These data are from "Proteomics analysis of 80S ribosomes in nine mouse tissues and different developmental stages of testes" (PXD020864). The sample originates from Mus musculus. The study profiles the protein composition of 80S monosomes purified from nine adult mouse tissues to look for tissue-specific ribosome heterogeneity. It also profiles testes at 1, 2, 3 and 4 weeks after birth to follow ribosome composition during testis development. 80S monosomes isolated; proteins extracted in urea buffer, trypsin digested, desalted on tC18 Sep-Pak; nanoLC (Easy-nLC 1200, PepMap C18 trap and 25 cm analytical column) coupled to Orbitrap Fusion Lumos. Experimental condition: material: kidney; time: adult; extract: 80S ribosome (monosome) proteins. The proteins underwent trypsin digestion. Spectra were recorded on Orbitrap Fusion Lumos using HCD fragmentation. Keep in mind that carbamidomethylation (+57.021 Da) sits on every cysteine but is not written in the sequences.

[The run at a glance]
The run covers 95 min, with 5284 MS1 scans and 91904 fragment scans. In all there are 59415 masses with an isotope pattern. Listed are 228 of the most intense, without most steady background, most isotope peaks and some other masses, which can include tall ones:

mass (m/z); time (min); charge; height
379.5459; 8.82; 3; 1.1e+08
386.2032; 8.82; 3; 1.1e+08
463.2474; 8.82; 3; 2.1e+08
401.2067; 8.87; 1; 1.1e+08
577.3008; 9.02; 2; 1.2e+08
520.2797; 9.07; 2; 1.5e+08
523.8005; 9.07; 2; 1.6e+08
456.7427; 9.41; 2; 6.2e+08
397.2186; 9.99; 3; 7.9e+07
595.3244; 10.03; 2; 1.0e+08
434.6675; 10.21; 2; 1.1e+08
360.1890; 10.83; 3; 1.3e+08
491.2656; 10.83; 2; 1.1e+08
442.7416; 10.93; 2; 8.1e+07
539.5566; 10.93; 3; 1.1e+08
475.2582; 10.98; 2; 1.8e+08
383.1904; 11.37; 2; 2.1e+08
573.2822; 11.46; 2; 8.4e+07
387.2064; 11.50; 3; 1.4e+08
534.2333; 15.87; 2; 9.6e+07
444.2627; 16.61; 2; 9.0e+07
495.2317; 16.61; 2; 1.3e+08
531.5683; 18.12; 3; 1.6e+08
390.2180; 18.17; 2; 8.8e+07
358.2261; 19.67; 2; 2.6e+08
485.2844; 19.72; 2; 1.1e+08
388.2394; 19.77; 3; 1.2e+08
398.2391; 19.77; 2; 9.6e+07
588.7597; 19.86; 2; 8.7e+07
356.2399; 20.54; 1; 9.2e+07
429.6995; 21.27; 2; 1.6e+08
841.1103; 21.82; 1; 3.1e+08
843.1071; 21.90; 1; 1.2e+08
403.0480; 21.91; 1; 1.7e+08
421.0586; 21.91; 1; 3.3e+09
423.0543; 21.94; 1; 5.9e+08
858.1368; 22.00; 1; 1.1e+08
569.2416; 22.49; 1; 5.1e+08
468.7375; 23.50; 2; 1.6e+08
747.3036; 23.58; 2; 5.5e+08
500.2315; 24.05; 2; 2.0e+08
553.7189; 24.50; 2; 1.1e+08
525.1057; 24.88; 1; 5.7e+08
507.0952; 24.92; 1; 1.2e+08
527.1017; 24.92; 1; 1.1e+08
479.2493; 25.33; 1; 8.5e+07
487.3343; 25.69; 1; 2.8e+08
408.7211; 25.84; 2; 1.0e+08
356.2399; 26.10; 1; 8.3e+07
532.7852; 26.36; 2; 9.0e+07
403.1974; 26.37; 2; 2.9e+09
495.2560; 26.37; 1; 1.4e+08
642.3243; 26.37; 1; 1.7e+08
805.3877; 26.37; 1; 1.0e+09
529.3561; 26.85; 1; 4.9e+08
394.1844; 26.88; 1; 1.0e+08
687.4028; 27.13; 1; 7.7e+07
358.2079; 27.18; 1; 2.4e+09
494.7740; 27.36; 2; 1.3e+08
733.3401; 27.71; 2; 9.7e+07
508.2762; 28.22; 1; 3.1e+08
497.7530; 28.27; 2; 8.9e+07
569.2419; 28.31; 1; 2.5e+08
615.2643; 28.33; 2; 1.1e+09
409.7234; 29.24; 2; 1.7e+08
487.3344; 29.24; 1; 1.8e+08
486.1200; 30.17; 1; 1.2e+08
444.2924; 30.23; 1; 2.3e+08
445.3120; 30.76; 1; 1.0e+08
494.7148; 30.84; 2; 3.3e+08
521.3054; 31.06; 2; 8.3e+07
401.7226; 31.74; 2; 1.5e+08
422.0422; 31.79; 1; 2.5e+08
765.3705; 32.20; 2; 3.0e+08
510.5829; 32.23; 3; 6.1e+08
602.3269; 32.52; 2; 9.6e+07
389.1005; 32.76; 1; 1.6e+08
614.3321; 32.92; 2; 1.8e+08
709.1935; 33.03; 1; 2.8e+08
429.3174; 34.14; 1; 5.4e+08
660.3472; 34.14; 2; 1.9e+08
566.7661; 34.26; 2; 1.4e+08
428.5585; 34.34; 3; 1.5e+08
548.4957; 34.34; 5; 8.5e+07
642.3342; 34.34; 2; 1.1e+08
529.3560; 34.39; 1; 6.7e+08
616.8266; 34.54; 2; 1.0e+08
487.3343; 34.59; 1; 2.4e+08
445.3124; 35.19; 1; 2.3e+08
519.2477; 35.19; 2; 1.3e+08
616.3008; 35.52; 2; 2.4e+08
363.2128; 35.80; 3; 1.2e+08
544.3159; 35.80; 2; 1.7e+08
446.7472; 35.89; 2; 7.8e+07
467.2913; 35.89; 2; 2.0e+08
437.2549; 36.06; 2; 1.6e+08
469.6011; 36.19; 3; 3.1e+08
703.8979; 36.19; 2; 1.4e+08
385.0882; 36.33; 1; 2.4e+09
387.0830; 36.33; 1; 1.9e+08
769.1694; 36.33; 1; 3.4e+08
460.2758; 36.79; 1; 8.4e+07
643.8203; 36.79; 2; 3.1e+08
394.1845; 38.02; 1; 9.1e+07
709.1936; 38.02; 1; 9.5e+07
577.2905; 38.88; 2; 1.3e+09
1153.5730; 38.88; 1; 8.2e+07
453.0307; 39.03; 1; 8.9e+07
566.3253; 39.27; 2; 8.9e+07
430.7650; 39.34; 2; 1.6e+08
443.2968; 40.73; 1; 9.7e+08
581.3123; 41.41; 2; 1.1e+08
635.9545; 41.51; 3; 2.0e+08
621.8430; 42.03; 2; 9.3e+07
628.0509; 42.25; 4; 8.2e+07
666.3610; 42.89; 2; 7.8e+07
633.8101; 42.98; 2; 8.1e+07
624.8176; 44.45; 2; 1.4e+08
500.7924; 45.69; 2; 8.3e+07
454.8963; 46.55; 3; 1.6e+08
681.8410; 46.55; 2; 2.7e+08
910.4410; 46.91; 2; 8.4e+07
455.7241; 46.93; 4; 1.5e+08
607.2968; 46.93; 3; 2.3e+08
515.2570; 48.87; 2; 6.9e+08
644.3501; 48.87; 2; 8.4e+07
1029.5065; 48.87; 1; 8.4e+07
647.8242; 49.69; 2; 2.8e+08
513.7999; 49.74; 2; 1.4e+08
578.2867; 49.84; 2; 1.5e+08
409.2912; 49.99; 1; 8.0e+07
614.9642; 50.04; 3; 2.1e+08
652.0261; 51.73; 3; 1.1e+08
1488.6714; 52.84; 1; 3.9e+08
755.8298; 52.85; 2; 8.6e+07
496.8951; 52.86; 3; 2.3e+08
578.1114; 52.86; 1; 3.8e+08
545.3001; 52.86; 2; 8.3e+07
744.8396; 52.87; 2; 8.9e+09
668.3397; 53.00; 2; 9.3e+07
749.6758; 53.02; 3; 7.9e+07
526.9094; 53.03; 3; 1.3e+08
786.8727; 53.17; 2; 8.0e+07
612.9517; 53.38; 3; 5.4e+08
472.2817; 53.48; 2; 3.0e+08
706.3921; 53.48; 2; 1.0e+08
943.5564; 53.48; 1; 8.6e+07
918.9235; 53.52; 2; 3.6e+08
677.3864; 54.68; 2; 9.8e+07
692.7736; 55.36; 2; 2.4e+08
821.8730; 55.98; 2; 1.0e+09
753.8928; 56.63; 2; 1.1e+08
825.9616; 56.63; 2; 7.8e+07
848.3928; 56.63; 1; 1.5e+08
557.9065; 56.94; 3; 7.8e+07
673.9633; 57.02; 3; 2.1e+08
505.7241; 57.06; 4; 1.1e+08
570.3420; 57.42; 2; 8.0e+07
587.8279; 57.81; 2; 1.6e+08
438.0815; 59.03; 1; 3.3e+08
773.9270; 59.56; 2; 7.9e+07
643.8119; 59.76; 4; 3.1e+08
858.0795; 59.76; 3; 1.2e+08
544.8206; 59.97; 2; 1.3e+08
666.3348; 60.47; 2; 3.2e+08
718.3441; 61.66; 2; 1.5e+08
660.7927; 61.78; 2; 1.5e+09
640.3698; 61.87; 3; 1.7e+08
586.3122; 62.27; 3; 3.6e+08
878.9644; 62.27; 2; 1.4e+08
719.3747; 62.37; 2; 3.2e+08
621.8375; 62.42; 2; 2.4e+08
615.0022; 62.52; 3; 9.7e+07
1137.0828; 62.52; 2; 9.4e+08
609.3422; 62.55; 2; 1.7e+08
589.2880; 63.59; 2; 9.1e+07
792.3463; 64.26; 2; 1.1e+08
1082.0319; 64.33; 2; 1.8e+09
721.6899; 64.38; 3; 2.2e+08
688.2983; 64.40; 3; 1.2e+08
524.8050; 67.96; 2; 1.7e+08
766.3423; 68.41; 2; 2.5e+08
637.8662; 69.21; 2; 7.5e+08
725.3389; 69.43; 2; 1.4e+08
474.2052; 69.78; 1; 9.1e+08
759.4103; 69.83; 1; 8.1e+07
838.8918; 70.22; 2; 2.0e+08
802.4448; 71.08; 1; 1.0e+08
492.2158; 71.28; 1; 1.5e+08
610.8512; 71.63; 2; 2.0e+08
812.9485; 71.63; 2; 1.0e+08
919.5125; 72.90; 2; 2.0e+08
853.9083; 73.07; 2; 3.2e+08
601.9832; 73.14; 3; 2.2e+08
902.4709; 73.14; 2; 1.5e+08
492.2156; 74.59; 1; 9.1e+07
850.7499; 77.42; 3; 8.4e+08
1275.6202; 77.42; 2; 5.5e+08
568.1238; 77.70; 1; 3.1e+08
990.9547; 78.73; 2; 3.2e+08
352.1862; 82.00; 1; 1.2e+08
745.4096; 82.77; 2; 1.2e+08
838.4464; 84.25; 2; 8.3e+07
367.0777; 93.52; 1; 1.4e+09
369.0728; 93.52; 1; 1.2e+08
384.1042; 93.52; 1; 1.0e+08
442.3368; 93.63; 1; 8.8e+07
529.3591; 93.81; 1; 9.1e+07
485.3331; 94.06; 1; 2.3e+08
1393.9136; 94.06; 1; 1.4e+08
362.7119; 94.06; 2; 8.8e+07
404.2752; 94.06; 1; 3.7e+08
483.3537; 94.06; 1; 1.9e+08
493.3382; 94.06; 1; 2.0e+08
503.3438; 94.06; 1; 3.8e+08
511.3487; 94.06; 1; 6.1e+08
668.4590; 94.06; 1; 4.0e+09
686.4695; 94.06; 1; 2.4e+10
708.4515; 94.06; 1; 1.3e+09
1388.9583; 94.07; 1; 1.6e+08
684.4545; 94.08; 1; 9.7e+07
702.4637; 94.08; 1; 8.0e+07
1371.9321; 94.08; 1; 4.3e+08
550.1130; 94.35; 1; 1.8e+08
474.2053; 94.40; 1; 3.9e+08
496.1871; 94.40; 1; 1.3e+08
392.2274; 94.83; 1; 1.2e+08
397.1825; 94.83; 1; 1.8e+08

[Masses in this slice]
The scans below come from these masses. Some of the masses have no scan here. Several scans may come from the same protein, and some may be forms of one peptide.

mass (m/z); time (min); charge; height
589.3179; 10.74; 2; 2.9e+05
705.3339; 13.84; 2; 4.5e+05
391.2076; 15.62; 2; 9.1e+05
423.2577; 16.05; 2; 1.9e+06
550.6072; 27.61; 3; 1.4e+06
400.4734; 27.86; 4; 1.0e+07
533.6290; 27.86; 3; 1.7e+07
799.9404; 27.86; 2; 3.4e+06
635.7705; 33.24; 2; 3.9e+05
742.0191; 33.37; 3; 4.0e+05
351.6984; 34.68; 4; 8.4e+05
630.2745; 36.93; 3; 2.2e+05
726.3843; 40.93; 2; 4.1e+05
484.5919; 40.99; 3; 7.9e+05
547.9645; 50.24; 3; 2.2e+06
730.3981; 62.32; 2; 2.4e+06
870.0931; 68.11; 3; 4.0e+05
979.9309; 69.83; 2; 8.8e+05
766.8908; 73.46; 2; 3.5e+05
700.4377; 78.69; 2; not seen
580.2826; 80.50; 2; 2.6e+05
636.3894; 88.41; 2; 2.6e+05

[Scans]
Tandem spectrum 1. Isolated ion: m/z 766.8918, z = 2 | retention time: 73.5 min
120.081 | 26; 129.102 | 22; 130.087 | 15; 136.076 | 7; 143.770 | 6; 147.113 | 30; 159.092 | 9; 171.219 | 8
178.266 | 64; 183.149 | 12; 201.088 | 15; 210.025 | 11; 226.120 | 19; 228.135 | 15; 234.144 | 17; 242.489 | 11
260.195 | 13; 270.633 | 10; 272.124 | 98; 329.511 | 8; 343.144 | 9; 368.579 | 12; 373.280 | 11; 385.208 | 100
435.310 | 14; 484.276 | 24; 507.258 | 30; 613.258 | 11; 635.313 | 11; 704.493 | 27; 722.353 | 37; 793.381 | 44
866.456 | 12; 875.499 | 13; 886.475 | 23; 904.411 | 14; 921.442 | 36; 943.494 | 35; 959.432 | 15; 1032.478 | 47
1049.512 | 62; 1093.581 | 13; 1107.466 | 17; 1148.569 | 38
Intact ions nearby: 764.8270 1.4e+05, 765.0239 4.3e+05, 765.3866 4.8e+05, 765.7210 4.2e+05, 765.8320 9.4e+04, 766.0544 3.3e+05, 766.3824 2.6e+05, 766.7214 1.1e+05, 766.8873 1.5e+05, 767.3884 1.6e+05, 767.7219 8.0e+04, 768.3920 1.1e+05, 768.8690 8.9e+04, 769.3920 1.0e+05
Peak assignments: 147.113 [y(1) +K], 234.144 [y(2) +S], 507.258 [y(4) +CL], 635.313 [y(5) +Q], 722.353 [y(6) +S], 793.381 [y(7) +A], 921.442 [y(8) +Q], 1049.512 [y(9) +Q], 1148.569 [y(10) +V], 272.124 [b(2) +(+43.01)-DL], 385.208 [b(3) +L], 484.276 [b(4) +V], 129.102 [y(1)-H2O], 130.087 [y(1)-NH3], 904.411 [y(8)-NH3], 1032.478 [y(9)-NH3], 228.135 [int(VQ)]
Shortlist:
1. (+43.01)-DLLVQQASQCLSK (prob. 80%)

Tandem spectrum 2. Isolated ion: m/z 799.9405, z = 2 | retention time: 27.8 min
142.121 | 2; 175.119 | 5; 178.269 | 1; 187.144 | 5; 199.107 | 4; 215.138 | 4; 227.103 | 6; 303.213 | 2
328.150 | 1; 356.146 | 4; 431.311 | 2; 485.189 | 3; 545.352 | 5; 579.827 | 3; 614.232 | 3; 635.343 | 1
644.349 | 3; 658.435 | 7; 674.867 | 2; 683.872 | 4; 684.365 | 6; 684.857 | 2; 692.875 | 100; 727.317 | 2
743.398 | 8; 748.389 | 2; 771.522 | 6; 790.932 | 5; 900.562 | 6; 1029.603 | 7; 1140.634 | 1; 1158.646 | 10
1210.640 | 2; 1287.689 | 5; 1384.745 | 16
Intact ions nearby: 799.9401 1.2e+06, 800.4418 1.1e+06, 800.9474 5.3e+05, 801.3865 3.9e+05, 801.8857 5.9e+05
Peak assignments: 175.119 [y(1) +R], 303.213 [y(2) +K], 431.311 [y(3) +K], 545.352 [y(4) +N], 658.435 [y(5) +L], 771.522 [y(6) +I], 900.562 [y(7) +E], 1029.603 [y(8) +E], 1158.646 [y(9) +E], 579.827 [y(9)++], 1287.689 [y(10) +E], 644.349 [y(10)++], 1384.745 [y(11) +P], 692.875 [y(11)++], 743.398 [y(12)++ +T], 215.138 [b(2) +LT], 1140.634 [y(9)-H2O], 635.343 [y(10)-H2O++], 683.872 [y(11)-H2O++], 684.365 [y(11)-NH3++], 187.144 [a(2)], 790.932 [precursor-H2O++], 199.107 [int(TP)], 227.103 [int(PE)], 328.150 [int(TPE)], 356.146 [int(PEE)], 485.189 [int(PEEE)], 614.232 [int(PEEEE)], 727.317 [int(PEEEEI)]
Shortlist:
1. LTPEEEEILNKKR (prob. 99%)

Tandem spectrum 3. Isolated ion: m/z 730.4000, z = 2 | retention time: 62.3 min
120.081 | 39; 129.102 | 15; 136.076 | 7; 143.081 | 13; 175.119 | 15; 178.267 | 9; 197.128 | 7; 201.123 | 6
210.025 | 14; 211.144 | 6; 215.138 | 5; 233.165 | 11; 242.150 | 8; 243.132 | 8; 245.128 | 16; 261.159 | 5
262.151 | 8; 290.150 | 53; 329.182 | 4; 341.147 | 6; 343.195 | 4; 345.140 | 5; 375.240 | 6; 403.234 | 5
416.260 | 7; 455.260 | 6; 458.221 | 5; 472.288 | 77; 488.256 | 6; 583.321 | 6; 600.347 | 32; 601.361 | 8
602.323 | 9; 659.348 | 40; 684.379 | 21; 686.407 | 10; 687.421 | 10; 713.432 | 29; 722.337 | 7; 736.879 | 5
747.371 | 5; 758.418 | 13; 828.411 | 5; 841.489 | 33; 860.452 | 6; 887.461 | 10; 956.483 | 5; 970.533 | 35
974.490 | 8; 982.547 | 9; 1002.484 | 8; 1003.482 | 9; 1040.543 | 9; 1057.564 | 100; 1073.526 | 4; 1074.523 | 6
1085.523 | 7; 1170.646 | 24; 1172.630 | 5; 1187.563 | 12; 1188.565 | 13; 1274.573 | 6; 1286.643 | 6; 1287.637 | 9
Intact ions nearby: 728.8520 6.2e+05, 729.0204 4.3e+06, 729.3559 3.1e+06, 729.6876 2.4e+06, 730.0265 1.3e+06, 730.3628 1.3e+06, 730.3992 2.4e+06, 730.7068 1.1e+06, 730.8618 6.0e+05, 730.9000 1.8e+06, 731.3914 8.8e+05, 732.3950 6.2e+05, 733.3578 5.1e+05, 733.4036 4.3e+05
Peak assignments: 175.119 [y(1) +R], 262.151 [y(2) +S], 472.288 [y(4) +PL], 600.347 [y(5) +Q], 713.432 [y(6) +L], 841.489 [y(7) +Q], 970.533 [y(8) +E], 1057.564 [y(9) +S], 1170.646 [y(10) +L], 143.081 [b(2) +AA], 290.150 [b(3) +F], 403.234 [b(4) +L], 747.371 [b(7) +SEQ], 860.452 [b(8) +L], 455.260 [y(4)-NH3], 583.321 [y(5)-NH3], 1040.543 [y(9)-NH3], 375.240 [a(4)], 201.123 [int(LS)], 211.144 [int(PL)], 233.165 [int(FL-CO)], 242.150 [int(QL)], 261.159 [int(FL)], 345.140 [int(SEQ)], 458.221 [int(LSEQ)], 120.081 [immonium F]
Shortlist:
1. AAFLSEQLQPLSR (prob. 99%)

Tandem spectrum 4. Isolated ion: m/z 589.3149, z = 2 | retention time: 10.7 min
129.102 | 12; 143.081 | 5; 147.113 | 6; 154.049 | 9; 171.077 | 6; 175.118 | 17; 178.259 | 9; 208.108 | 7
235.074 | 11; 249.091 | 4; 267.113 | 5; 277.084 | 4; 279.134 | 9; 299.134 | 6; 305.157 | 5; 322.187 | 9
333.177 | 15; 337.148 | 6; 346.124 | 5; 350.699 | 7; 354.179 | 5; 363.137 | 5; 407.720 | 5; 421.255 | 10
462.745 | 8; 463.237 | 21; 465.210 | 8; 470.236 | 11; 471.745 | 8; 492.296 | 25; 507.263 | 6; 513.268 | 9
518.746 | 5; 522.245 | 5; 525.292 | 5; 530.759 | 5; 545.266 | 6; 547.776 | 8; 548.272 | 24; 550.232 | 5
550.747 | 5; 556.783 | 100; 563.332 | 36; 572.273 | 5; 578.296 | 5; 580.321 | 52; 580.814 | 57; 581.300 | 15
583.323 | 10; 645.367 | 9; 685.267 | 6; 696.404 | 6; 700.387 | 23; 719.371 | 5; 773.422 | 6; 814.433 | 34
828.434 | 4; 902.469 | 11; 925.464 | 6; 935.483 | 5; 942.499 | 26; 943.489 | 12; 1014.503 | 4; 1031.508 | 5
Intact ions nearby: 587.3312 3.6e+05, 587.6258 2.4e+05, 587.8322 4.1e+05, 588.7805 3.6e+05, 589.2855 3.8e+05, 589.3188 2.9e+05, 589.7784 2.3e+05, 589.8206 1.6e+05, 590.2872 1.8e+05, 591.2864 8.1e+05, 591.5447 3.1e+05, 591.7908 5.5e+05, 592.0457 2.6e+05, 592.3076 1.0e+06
Peak assignments: 147.113 [y(1) +K], 333.177 [y(3) +GE], 470.236 [y(4) +H], 583.323 [y(5) +I], 696.404 [y(6) +I], 525.292 [y(9)++ +PQQ], 354.179 [b(3) +QPQ], 902.469 [b(8)], 1031.508 [b(9) +E], 129.102 [y(1)-H2O], 935.483 [y(8)-NH3], 208.108 [b(2)-H2O], 337.148 [b(3)-NH3], 465.210 [b(4)-NH3], 578.296 [b(5)-NH3], 828.434 [b(7)-NH3], 1014.503 [b(9)-NH3], 507.263 [b(9)-H2O++], 580.321 [precursor-H2O++], 580.814 [precursor-NH3++], 421.255 [int(IIHG)], 492.296 [int(QIIH)]
Shortlist:
1. QPQQIIHGEK (prob. 90%)

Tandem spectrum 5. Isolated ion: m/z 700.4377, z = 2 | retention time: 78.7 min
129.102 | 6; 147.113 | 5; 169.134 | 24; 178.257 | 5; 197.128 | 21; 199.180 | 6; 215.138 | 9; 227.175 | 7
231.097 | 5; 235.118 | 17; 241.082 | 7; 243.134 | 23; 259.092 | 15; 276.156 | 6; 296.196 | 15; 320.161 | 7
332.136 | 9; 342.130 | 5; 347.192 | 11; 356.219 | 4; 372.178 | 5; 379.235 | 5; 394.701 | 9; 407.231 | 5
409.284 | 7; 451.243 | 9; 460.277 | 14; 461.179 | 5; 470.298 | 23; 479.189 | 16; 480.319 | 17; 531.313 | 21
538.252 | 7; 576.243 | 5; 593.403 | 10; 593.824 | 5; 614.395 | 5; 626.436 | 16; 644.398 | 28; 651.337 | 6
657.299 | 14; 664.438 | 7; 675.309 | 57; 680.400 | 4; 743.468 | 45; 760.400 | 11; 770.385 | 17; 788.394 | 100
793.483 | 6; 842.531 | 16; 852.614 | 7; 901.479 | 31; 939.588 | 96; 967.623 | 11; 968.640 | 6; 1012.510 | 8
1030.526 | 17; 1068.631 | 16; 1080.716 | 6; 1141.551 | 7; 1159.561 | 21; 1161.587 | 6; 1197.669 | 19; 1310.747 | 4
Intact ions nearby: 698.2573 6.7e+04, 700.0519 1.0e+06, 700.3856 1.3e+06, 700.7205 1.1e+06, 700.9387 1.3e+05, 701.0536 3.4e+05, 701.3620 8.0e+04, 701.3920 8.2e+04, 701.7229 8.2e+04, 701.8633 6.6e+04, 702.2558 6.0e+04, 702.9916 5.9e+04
Peak assignments: 147.113 [y(1) +K], 626.436 [y(5)], 967.623 [y(8) +DLL], 1080.716 [y(9) +L], 614.395 [y(10)++ +F], 320.161 [b(3) +TAF], 129.102 [y(1)-H2O]
Shortlist:
1. TAFLDLLPLIRK (prob. 90%)
Probably mixed in: HPDEPVLLEEPVVLALAEK (3+, m/z 700.05): 235.118 [b(2)], 276.156 [y(2)], 347.192 [y(3)], 460.277 [y(4)], 479.189 [b(4)], 531.313 [y(5)], 576.243 [b(5)], 644.398 [y(6)], 675.309 [b(6)], 743.468 [y(7)], 788.394 [b(7)], 842.531 [y(8)], 901.479 [b(8)], 939.588 [y(9)], 1030.526 [b(9)], 1068.631 [y(10)], 1159.561 [b(10)], 1197.669 [y(11)]

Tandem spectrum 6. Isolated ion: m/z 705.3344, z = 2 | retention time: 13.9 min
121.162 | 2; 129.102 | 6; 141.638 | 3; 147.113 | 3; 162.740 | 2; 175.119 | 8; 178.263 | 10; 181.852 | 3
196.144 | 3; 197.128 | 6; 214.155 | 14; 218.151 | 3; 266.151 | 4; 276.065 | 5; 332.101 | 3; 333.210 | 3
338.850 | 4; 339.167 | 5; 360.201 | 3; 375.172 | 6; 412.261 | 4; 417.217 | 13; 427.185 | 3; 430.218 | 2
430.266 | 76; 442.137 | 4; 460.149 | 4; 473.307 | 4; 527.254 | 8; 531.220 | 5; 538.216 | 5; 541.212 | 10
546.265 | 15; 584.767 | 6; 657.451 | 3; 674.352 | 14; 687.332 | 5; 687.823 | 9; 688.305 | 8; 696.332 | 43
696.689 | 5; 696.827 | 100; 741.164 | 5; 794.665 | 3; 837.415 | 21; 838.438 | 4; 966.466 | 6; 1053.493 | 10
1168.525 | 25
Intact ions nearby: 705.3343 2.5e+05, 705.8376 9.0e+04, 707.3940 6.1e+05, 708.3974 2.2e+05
Peak assignments: 175.119 [y(1) +R], 360.201 [y(3) +GQ], 417.217 [y(4) +G], 546.265 [y(5) +E], 674.352 [y(6) +K], 837.415 [y(7) +Y], 966.466 [y(8) +E], 1053.493 [y(9) +S], 527.254 [y(9)++], 1168.525 [y(10) +D], 584.767 [y(10)++], 339.167 [b(3)-H2O], 427.185 [b(4)-NH3], 214.155 [a(2)], 696.332 [precursor-H2O++], 696.827 [precursor-NH3++]
Shortlist:
1. QLDSEYKEGGQR (prob. 99%)

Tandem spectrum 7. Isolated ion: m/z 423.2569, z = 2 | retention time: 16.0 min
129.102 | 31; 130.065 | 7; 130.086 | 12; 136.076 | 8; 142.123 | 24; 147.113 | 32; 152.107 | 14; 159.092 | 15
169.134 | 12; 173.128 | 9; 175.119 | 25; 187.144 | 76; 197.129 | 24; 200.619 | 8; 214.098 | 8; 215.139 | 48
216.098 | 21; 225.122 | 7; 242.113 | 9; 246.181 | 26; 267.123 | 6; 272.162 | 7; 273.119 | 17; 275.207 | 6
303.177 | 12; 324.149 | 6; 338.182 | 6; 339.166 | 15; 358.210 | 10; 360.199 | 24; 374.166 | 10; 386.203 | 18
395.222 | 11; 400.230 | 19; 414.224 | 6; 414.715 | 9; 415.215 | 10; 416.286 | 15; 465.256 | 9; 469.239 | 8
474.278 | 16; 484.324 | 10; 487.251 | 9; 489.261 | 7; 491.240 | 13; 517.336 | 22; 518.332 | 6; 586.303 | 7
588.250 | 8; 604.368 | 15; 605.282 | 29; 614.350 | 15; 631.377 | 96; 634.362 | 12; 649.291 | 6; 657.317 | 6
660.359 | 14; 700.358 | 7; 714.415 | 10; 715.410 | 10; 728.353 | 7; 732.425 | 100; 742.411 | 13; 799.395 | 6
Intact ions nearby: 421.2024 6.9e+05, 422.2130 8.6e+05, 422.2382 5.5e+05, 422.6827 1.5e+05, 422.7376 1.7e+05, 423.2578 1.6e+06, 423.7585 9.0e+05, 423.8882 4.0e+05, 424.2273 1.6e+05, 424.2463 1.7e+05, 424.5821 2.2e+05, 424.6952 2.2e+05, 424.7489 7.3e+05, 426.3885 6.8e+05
Peak assignments: 147.113 [y(1) +K], 246.181 [y(2) +V], 416.286 [y(4) +GI], 517.336 [y(5) +T], 631.377 [y(6) +N], 732.425 [y(7) +T], 215.139 [b(2) +LT], 487.251 [b(5) +NTG], 129.102 [y(1)-H2O], 130.086 [y(1)-NH3], 614.350 [y(6)-NH3], 714.415 [y(7)-H2O], 197.129 [b(2)-H2O], 469.239 [b(5)-H2O], 187.144 [a(2)], 216.098 [int(TN)], 272.162 [int(TGI)], 273.119 [int(NTG)], 374.166 [int(TNTG)], 386.203 [int(NTGI)]
Shortlist:
1. LTNTGIVK (prob. 99%)

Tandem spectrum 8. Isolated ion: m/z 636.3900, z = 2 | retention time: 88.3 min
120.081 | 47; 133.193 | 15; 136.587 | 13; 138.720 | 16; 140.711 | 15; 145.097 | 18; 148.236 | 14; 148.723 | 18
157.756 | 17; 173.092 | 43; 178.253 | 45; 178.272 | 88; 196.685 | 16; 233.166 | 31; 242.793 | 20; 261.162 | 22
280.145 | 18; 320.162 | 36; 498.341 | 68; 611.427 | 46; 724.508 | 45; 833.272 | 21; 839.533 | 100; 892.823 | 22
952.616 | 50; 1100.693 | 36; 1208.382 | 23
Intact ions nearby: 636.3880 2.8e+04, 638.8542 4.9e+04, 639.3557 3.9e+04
Relative to scan 5, the neutral mass is about 128.10 Da lighter. The peaks in common include that scan's b(3). Shifted by that mass: that scan's y(5) to 498.341 (y(4) here), y(8) to 839.533 (y(7) here), y(9) to 952.616 (y(8) here).
Peak assignments: 498.341 [y(4)], 611.427 [y(5) +L], 724.508 [y(6) +L], 839.533 [y(7) +D], 952.616 [y(8) +L], 173.092 [b(2) +TA], 320.162 [b(3) +F], 145.097 [a(2)], 233.166 [int(FL-CO)], 261.162 [int(FL)], 120.081 [immonium F]
Shortlist:
1. TAFLDLLPLIR (prob. 99%)

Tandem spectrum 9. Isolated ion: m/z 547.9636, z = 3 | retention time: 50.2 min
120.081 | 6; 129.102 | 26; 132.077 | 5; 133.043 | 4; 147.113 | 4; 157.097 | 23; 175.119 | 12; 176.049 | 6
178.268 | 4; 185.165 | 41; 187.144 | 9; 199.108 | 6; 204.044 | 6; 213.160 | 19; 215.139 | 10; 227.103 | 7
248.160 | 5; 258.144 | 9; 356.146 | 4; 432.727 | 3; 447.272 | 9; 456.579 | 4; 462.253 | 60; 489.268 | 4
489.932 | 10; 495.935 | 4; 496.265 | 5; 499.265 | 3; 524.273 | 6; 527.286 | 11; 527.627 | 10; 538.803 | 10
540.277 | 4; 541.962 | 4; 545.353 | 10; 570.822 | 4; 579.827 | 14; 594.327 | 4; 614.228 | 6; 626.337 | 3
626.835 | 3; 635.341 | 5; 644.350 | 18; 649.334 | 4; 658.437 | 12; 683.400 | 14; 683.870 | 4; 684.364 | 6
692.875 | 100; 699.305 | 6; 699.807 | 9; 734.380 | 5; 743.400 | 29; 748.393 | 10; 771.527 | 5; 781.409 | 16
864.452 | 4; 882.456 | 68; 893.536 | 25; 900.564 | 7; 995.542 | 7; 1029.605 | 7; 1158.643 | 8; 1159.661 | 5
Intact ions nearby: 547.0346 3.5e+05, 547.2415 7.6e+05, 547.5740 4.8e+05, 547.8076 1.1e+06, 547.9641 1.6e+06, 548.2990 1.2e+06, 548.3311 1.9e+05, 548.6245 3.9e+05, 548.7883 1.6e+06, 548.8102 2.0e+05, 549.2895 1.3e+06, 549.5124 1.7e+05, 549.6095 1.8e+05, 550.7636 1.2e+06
Relative to scan 2, the neutral mass is about 43.00 Da heavier. The peaks in common include scan 2's y(6), y(7), y(8), y(9), y(9)++, y(10)++, y(11)++ and y(12)++. Shifted by that mass: scan 2's b(2) to 258.144.
Peak assignments: 175.119 [y(1) +R], 545.353 [y(4) +NKK], 658.437 [y(5) +L], 771.527 [y(6) +I], 900.564 [y(7) +E], 1029.605 [y(8) +E], 1158.643 [y(9) +E], 579.827 [y(9)++], 644.350 [y(10)++ +E], 692.875 [y(11)++ +P], 462.253 [y(11)+++], 743.400 [y(12)++ +T], 495.935 [y(12)+++], 157.097 [b(1) +(+43.01)-L], 258.144 [b(2) +T], 570.822 [y(9)-H2O++], 635.341 [y(10)-H2O++], 683.870 [y(11)-H2O++], 684.364 [y(11)-NH3++], 129.102 [a(1)], 541.962 [precursor-H2O+++], 356.146 [int(PEE)], 614.228 [int(PEEEE)], 496.265 [y(12)+++ M+1]
Shortlist:
1. (+43.01)-LTPEEEEILNKKR (prob. 85%)

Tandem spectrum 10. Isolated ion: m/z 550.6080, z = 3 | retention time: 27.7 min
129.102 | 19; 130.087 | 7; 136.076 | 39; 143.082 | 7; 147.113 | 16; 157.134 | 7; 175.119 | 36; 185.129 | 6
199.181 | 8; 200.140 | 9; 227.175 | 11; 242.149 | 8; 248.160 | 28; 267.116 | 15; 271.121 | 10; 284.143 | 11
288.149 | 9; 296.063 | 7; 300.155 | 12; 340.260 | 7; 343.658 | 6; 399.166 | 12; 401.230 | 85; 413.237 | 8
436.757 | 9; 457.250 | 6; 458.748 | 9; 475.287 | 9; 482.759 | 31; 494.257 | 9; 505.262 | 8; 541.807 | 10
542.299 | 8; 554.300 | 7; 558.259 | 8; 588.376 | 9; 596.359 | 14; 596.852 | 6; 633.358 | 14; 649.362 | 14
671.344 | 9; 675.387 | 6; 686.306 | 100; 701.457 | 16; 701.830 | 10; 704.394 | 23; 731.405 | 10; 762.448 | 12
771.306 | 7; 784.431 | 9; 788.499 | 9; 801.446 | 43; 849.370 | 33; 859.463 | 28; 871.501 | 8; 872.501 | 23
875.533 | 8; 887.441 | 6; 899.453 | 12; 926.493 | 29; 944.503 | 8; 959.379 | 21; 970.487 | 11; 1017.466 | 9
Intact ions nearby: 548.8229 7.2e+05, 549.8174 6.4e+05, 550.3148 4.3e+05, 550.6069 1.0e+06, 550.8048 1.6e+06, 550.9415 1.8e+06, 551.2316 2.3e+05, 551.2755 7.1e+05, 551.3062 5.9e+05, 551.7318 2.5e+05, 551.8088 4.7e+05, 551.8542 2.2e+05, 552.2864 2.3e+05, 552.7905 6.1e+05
Peak assignments: 147.113 [y(1) +K], 248.160 [y(2) +T], 505.262 [y(4) +QE], 633.358 [y(5) +K], 704.394 [y(6) +A], 801.446 [y(7) +P], 401.230 [y(7)++], 482.759 [y(8)++ +Y], 288.149 [b(2) +MR], 686.306 [b(5) +PWD], 343.658 [b(5)++], 849.370 [b(6) +Y], 1017.466 [b(8) +PA], 701.830 [b(11)++ +KQE], 129.102 [y(1)-H2O], 130.087 [y(1)-NH3], 271.121 [b(2)-NH3], 200.140 [int(AK)], 399.166 [int(PWD)], 136.076 [immonium Y]
Shortlist:
1. MRPWDYPAKQETK (prob. 99%)

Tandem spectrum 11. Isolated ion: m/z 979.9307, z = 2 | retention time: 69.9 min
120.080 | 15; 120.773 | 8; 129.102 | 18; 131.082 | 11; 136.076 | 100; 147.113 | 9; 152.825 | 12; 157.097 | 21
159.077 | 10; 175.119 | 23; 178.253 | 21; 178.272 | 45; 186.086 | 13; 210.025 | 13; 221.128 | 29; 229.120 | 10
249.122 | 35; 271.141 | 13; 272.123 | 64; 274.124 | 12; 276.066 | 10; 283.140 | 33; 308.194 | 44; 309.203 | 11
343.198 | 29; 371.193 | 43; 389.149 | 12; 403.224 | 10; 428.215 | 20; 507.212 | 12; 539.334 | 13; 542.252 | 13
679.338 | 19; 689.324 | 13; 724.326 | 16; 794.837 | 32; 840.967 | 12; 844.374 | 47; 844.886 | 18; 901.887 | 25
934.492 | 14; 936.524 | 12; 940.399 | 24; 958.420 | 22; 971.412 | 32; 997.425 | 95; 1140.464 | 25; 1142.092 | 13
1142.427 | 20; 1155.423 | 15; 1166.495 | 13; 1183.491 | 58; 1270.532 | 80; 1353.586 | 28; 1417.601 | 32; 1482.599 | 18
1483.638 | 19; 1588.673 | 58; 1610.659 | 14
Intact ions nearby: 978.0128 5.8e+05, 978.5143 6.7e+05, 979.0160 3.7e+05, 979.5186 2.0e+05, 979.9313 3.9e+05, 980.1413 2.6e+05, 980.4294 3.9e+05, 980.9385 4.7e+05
Peak assignments: 147.113 [y(1) +K], 724.326 [y(5)], 940.399 [y(7) +SE], 997.425 [y(8) +G], 1183.491 [y(9) +W], 1270.532 [y(10) +S], 1417.601 [y(11) +F], 1588.673 [y(13) +GN], 794.837 [y(13)++], 844.374 [y(14)++ +V], 901.887 [y(15)++ +D], 157.097 [b(1) +(+43.01)-L], 272.123 [b(2) +D], 371.193 [b(3) +V], 428.215 [b(4) +G], 542.252 [b(5) +N], 689.324 [b(6) +F], 1166.495 [y(9)-NH3], 129.102 [a(1)], 343.198 [a(3)], 971.412 [precursor-NH3++], 271.141 [int(VGN)], 120.080 [immonium F]
Shortlist:
1. (+43.01)-LDVGNFSWGSECCTRK (prob. 90%)

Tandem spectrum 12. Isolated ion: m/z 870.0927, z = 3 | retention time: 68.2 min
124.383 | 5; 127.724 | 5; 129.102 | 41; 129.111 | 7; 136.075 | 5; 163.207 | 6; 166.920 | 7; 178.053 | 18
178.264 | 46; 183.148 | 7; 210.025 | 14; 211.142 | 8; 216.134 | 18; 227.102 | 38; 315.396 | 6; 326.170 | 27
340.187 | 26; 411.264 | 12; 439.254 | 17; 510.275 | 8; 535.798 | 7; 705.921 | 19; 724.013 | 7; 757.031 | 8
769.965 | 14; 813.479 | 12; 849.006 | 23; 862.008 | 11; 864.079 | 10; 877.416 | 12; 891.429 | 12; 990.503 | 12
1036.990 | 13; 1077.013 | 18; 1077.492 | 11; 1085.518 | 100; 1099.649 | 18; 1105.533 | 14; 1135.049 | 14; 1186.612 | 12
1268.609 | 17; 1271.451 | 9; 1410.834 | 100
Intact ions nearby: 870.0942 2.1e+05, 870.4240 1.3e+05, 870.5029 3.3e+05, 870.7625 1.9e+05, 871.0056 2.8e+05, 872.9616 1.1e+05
Peak assignments: 877.416 [y(8)], 990.503 [y(9) +L], 1105.533 [y(10) +D], 1268.609 [y(11) +Y], 891.429 [y(16)++], 1036.990 [y(19)++ +GSF], 1085.518 [y(20)++ +P], 1135.049 [y(21)++ +V], 757.031 [y(21)+++], 211.142 [b(2) +IP], 340.187 [b(3) +E], 439.254 [b(4) +V], 1077.013 [y(20)-NH3++], 183.148 [a(2)], 326.170 [int(PEV)], 136.075 [immonium Y]
Shortlist:
1. IPEVPGSFPSSNKYDLSDMNAIAR (prob. 90%)

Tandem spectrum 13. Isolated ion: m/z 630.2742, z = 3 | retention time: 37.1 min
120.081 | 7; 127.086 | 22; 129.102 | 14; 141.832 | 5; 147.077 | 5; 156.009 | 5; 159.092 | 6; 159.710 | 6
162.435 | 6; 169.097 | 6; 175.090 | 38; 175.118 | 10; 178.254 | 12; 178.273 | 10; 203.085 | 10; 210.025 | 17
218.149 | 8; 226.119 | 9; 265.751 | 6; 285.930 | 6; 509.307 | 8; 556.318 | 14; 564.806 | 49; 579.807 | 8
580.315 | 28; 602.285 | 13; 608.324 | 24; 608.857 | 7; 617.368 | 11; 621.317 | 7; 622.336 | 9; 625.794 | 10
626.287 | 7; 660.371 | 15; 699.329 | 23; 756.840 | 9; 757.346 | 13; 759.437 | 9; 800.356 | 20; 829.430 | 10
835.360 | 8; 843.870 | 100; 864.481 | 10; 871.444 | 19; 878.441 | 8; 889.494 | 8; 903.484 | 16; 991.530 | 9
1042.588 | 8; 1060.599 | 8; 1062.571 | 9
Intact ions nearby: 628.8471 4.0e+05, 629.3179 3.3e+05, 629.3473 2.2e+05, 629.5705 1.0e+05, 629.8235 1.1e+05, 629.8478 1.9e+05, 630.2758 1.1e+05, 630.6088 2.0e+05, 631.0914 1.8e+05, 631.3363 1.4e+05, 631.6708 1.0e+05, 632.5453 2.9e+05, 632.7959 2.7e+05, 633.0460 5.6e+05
Peak assignments: 175.118 [y(1) +R], 625.794 [y(10)++], 699.329 [y(11)++ +F], 756.840 [y(12)++ +D], 800.356 [y(13)++ +S], 843.870 [y(14)++ +S], 203.085 [b(2) +AM], 835.360 [y(14)-NH3++], 175.090 [a(2)], 120.081 [immonium F], 757.346 [y(12)++ M+1]
Shortlist:
1. AMSSDFCAQGTEICRR (prob. 90%)

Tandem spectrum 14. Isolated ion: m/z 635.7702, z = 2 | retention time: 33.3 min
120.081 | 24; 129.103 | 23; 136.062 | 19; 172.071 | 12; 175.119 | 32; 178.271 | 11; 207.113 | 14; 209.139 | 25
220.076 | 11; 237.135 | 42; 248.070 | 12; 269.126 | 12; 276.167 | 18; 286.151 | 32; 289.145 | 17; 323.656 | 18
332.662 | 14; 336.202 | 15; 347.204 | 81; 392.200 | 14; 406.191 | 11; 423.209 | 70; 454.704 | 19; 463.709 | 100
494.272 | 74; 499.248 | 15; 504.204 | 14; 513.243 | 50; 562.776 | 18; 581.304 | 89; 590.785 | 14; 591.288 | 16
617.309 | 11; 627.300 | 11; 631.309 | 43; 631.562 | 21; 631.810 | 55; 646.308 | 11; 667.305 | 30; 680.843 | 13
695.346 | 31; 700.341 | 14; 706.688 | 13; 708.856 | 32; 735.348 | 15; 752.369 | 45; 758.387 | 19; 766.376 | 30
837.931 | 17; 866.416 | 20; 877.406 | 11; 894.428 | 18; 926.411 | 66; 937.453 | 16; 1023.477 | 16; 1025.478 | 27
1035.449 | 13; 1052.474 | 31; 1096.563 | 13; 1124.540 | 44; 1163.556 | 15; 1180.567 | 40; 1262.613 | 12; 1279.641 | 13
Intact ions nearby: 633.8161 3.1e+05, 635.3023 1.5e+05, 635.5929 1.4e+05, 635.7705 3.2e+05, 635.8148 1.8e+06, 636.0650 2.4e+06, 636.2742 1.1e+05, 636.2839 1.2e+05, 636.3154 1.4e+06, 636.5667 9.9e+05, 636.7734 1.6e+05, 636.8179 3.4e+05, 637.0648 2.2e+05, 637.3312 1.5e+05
Peak assignments: 175.119 [y(1) +R], 276.167 [y(2) +T], 667.305 [y(5) +EDF], 766.376 [y(6) +V], 894.428 [y(7) +Q], 1023.477 [y(8) +E], 248.070 [b(2) +CS], 877.406 [y(7)-NH3], 220.076 [a(2)], 120.081 [immonium F]
Shortlist:
1. CSEQVEDFTR (prob. 90%)
Probably mixed in: ERHPGSFDVVHVKDANGNSFATR (4+, m/z 635.81): 286.151 [b(2)], 347.204 [y(3)], 423.209 [b(3)], 494.272 [y(4)], 581.304 [y(5)], 695.346 [y(6)], 752.369 [y(7)], 866.416 [y(8)], 926.411 [b(8)], 937.453 [y(9)], 1025.478 [b(9)], 1052.474 [y(10)], 1180.567 [y(11)], 1279.641 [y(12)]

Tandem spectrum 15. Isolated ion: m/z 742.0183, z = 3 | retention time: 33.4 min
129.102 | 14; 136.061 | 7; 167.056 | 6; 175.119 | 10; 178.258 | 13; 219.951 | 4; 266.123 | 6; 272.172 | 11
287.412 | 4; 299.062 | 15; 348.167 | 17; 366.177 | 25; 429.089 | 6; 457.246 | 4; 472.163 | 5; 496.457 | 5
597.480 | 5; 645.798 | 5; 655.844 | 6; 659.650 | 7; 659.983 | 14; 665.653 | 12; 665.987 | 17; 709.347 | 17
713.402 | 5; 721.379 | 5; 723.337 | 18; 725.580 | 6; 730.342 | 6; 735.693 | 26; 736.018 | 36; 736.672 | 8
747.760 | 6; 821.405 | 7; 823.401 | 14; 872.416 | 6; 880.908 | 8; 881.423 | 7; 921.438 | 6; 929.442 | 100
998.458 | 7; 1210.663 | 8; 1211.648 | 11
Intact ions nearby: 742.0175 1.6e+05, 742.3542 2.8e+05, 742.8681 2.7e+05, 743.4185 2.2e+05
Peak assignments: 175.119 [y(1) +R], 821.405 [y(7)], 709.347 [y(12)++], 823.401 [y(14)++ +ID], 880.908 [y(15)++ +D], 929.442 [y(16)++ +P], 665.653 [y(17)+++ +H], 366.177 [b(3) +EVH], 348.167 [b(3)-H2O], 736.018 [precursor-NH3+++], 665.987 [y(17)+++ M+1]
Shortlist:
1. EVHPDIDSERHSPSFSVER via the M+1 peak (prob. 90%)

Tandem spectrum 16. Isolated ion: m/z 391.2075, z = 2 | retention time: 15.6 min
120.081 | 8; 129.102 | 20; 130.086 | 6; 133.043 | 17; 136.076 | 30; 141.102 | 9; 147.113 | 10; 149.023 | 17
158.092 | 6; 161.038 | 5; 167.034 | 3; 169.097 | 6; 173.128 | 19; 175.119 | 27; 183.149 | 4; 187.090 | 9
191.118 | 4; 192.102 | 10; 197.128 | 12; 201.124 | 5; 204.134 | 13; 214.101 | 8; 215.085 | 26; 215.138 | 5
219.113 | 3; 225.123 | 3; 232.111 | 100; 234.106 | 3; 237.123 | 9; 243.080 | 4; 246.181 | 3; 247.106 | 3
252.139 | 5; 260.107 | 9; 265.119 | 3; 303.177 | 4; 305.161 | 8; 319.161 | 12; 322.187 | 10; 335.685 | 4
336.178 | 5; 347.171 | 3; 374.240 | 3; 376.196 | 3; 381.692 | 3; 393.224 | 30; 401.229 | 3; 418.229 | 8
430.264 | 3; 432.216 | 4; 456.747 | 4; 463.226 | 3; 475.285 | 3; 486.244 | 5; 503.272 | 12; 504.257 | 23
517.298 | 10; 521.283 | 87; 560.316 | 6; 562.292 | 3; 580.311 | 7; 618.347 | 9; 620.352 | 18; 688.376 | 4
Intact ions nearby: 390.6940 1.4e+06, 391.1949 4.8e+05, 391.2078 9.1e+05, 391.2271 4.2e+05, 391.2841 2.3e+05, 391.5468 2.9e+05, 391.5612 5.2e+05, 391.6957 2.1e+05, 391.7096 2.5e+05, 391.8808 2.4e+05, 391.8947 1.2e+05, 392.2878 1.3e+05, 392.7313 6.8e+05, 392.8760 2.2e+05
Peak assignments: 147.113 [y(1) +K], 204.134 [y(2) +G], 319.161 [y(3) +D], 418.229 [y(4) +V], 517.298 [y(5) +V], 618.347 [y(6) +T], 265.119 [b(2) +YT], 129.102 [y(1)-H2O], 130.086 [y(1)-NH3], 247.106 [b(2)-H2O], 237.123 [a(2)], 136.076 [immonium Y]
Shortlist:
1. YTVVDGK (prob. 99%)

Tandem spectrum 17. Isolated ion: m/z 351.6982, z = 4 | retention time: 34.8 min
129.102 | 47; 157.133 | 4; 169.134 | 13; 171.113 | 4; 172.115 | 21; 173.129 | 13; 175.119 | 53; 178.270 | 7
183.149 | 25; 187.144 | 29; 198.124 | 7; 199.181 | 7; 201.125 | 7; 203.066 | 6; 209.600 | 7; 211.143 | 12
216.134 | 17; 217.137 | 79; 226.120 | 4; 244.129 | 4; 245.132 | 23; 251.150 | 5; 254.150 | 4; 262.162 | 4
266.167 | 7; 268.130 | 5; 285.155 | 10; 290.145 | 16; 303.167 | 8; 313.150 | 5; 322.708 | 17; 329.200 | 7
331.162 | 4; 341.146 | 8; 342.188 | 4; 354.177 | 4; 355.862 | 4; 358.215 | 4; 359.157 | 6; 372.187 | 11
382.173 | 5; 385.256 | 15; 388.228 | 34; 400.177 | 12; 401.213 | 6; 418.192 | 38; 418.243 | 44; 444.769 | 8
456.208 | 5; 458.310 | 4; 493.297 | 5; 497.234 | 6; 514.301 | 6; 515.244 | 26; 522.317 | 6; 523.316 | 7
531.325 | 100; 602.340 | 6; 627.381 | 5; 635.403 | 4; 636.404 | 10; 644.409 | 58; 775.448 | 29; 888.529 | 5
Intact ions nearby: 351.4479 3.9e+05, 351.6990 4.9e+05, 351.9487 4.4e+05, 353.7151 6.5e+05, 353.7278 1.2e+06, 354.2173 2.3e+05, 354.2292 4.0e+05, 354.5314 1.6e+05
Peak assignments: 175.119 [y(1) +R], 418.243 [y(3) +DK], 531.325 [y(4) +I], 266.167 [y(4)++], 644.409 [y(5) +L], 322.708 [y(5)++], 888.529 [y(7) +PF], 444.769 [y(7)++], 401.213 [y(3)-NH3], 514.301 [y(4)-NH3], 627.381 [y(5)-NH3], 358.215 [int(PFL)]
Shortlist:
1. ESLWPFLIDKR (prob. 90%)
Probably mixed in: SKSDPIMLLKDR (4+, m/z 351.45): 216.134 [b(2)], 290.145 [y(2)], 303.167 [b(3)], 418.192 [b(4)], 515.244 [b(5)], 775.448 [y(6)]

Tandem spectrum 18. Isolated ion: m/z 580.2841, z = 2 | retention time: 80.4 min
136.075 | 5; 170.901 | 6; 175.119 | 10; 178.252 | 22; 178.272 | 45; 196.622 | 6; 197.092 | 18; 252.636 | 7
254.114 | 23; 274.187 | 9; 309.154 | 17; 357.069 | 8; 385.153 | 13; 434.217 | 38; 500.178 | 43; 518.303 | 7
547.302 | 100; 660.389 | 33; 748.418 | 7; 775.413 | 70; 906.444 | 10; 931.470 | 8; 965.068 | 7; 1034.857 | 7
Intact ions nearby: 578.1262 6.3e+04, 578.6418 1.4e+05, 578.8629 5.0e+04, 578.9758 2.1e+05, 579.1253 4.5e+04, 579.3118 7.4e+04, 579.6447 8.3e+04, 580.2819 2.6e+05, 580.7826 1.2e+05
Peak assignments: 175.119 [y(1) +R], 274.187 [y(2) +V], 434.217 [y(3) +C], 547.302 [y(4) +L], 660.389 [y(5) +I], 775.413 [y(6) +D], 906.444 [y(7) +M], 197.092 [b(2) +VN(-17.03)], 254.114 [b(3) +G], 385.153 [b(4) +M], 500.178 [b(5) +D]
Shortlist:
1. VN(-17.03)GMDILCVR (prob. 75%)

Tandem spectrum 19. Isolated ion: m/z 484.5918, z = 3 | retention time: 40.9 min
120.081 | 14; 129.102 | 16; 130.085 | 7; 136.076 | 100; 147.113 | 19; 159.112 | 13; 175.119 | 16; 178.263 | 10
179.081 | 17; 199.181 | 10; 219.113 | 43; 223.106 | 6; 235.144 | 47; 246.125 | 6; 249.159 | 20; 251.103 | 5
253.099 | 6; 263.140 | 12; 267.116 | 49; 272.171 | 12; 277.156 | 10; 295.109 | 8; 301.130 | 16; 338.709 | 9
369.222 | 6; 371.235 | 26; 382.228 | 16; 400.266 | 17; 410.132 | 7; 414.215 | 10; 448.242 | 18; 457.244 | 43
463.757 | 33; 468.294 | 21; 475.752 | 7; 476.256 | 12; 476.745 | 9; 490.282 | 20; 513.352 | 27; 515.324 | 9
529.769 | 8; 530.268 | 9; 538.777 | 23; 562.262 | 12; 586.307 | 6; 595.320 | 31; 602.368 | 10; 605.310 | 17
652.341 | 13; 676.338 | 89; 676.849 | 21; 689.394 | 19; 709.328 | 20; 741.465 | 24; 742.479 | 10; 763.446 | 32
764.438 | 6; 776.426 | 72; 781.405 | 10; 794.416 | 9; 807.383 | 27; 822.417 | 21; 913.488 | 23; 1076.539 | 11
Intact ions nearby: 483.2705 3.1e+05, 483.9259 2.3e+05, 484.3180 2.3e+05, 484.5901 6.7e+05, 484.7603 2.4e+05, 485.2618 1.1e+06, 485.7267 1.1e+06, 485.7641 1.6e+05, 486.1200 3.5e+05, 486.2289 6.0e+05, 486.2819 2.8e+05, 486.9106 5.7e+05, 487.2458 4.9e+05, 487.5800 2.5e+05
Peak assignments: 175.119 [y(1) +R], 515.324 [y(5)], 602.368 [y(6) +S], 689.394 [y(7) +S], 776.426 [y(8) +S], 913.488 [y(9) +H], 457.244 [y(9)++], 1076.539 [y(10) +Y], 538.777 [y(10)++], 595.320 [y(11)++ +I], 676.849 [y(12)++ +Y], 263.140 [b(2) +VY], 676.338 [b(5) +IYH], 448.242 [y(9)-H2O++], 529.769 [y(10)-H2O++], 530.268 [y(10)-NH3++], 586.307 [y(11)-H2O++], 235.144 [a(2)], 249.159 [int(YI-CO)], 277.156 [int(YI)], 301.130 [int(YH)], 414.215 [int(IYH)], 136.076 [immonium Y]
Shortlist:
1. VYIYHSSSGGLLR (prob. 99%)

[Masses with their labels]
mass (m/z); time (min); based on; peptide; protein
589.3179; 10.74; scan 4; QPQQIIHGEK; Itga3
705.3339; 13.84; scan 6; QLDSEYKEGGQR; Tmem19
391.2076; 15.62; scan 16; YTVVDGK; Gcnt1
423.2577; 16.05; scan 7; LTNTGIVK; Gcnt1
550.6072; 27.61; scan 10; MRPWDYPAKQETK; Mrps34
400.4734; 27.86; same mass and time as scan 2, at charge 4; LTPEEEEILNKKR; Rps8
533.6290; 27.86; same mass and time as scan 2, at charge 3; LTPEEEEILNKKR; Rps8
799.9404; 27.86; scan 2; LTPEEEEILNKKR; Rps8
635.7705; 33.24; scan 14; CSEQVEDFTR; Cmc1
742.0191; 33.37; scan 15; EVHPDIDSERHSPSFSVER via the M+1 peak; Acox2
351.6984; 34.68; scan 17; ESLWPFLIDKR; Mat2b
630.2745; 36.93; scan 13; AMSSDFCAQGTEICRR; Acox2
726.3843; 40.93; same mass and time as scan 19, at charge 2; VYIYHSSSGGLLR; Itga3
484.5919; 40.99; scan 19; VYIYHSSSGGLLR; Itga3
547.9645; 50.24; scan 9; (+43.01)-LTPEEEEILNKKR; Rps8
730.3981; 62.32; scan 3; AAFLSEQLQPLSR; Itga3
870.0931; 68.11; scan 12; IPEVPGSFPSSNKYDLSDMNAIAR; Gcnt1
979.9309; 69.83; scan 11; (+43.01)-LDVGNFSWGSECCTRK; Rps8
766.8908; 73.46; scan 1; (+43.01)-DLLVQQASQCLSK (uncertain); Hnrnpul2, if the peptide is right
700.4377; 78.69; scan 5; TAFLDLLPLIRK; Acox2
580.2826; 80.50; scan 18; VN(-17.03)GMDILCVR (uncertain); Pdha2, if the peptide is right
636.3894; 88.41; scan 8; TAFLDLLPLIR; Acox2

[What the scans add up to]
- Scans 2, 9 and 11: 2 peptides of Small ribosomal subunit protein eS8 (Rps8, P62242). These scans cover residues 60-75 and 129-141 of its 208 residues.
- Scans 3, 4 and 19: 3 peptides of Integrin alpha-3 (Itga3, Q62470). These scans cover residues 400-422 and 630-642 of its 1053 residues.
- Scans 5, 8, 13 and 15: 4 peptides of Peroxisomal acyl-coenzyme A oxidase 2 (Acox2, Q9QXD1). These scans cover residues 17-35, 395-410 and 607-618 of its 681 residues.
- Scans 7, 12 and 16: 3 peptides of Beta-1,3-galactosyl-O-glycosyl-glycoprotein beta-1,6-N-acetylglucosaminyltransferase (Gcnt1, Q09324). These scans cover residues 259-273 and 329-352 of its 428 residues.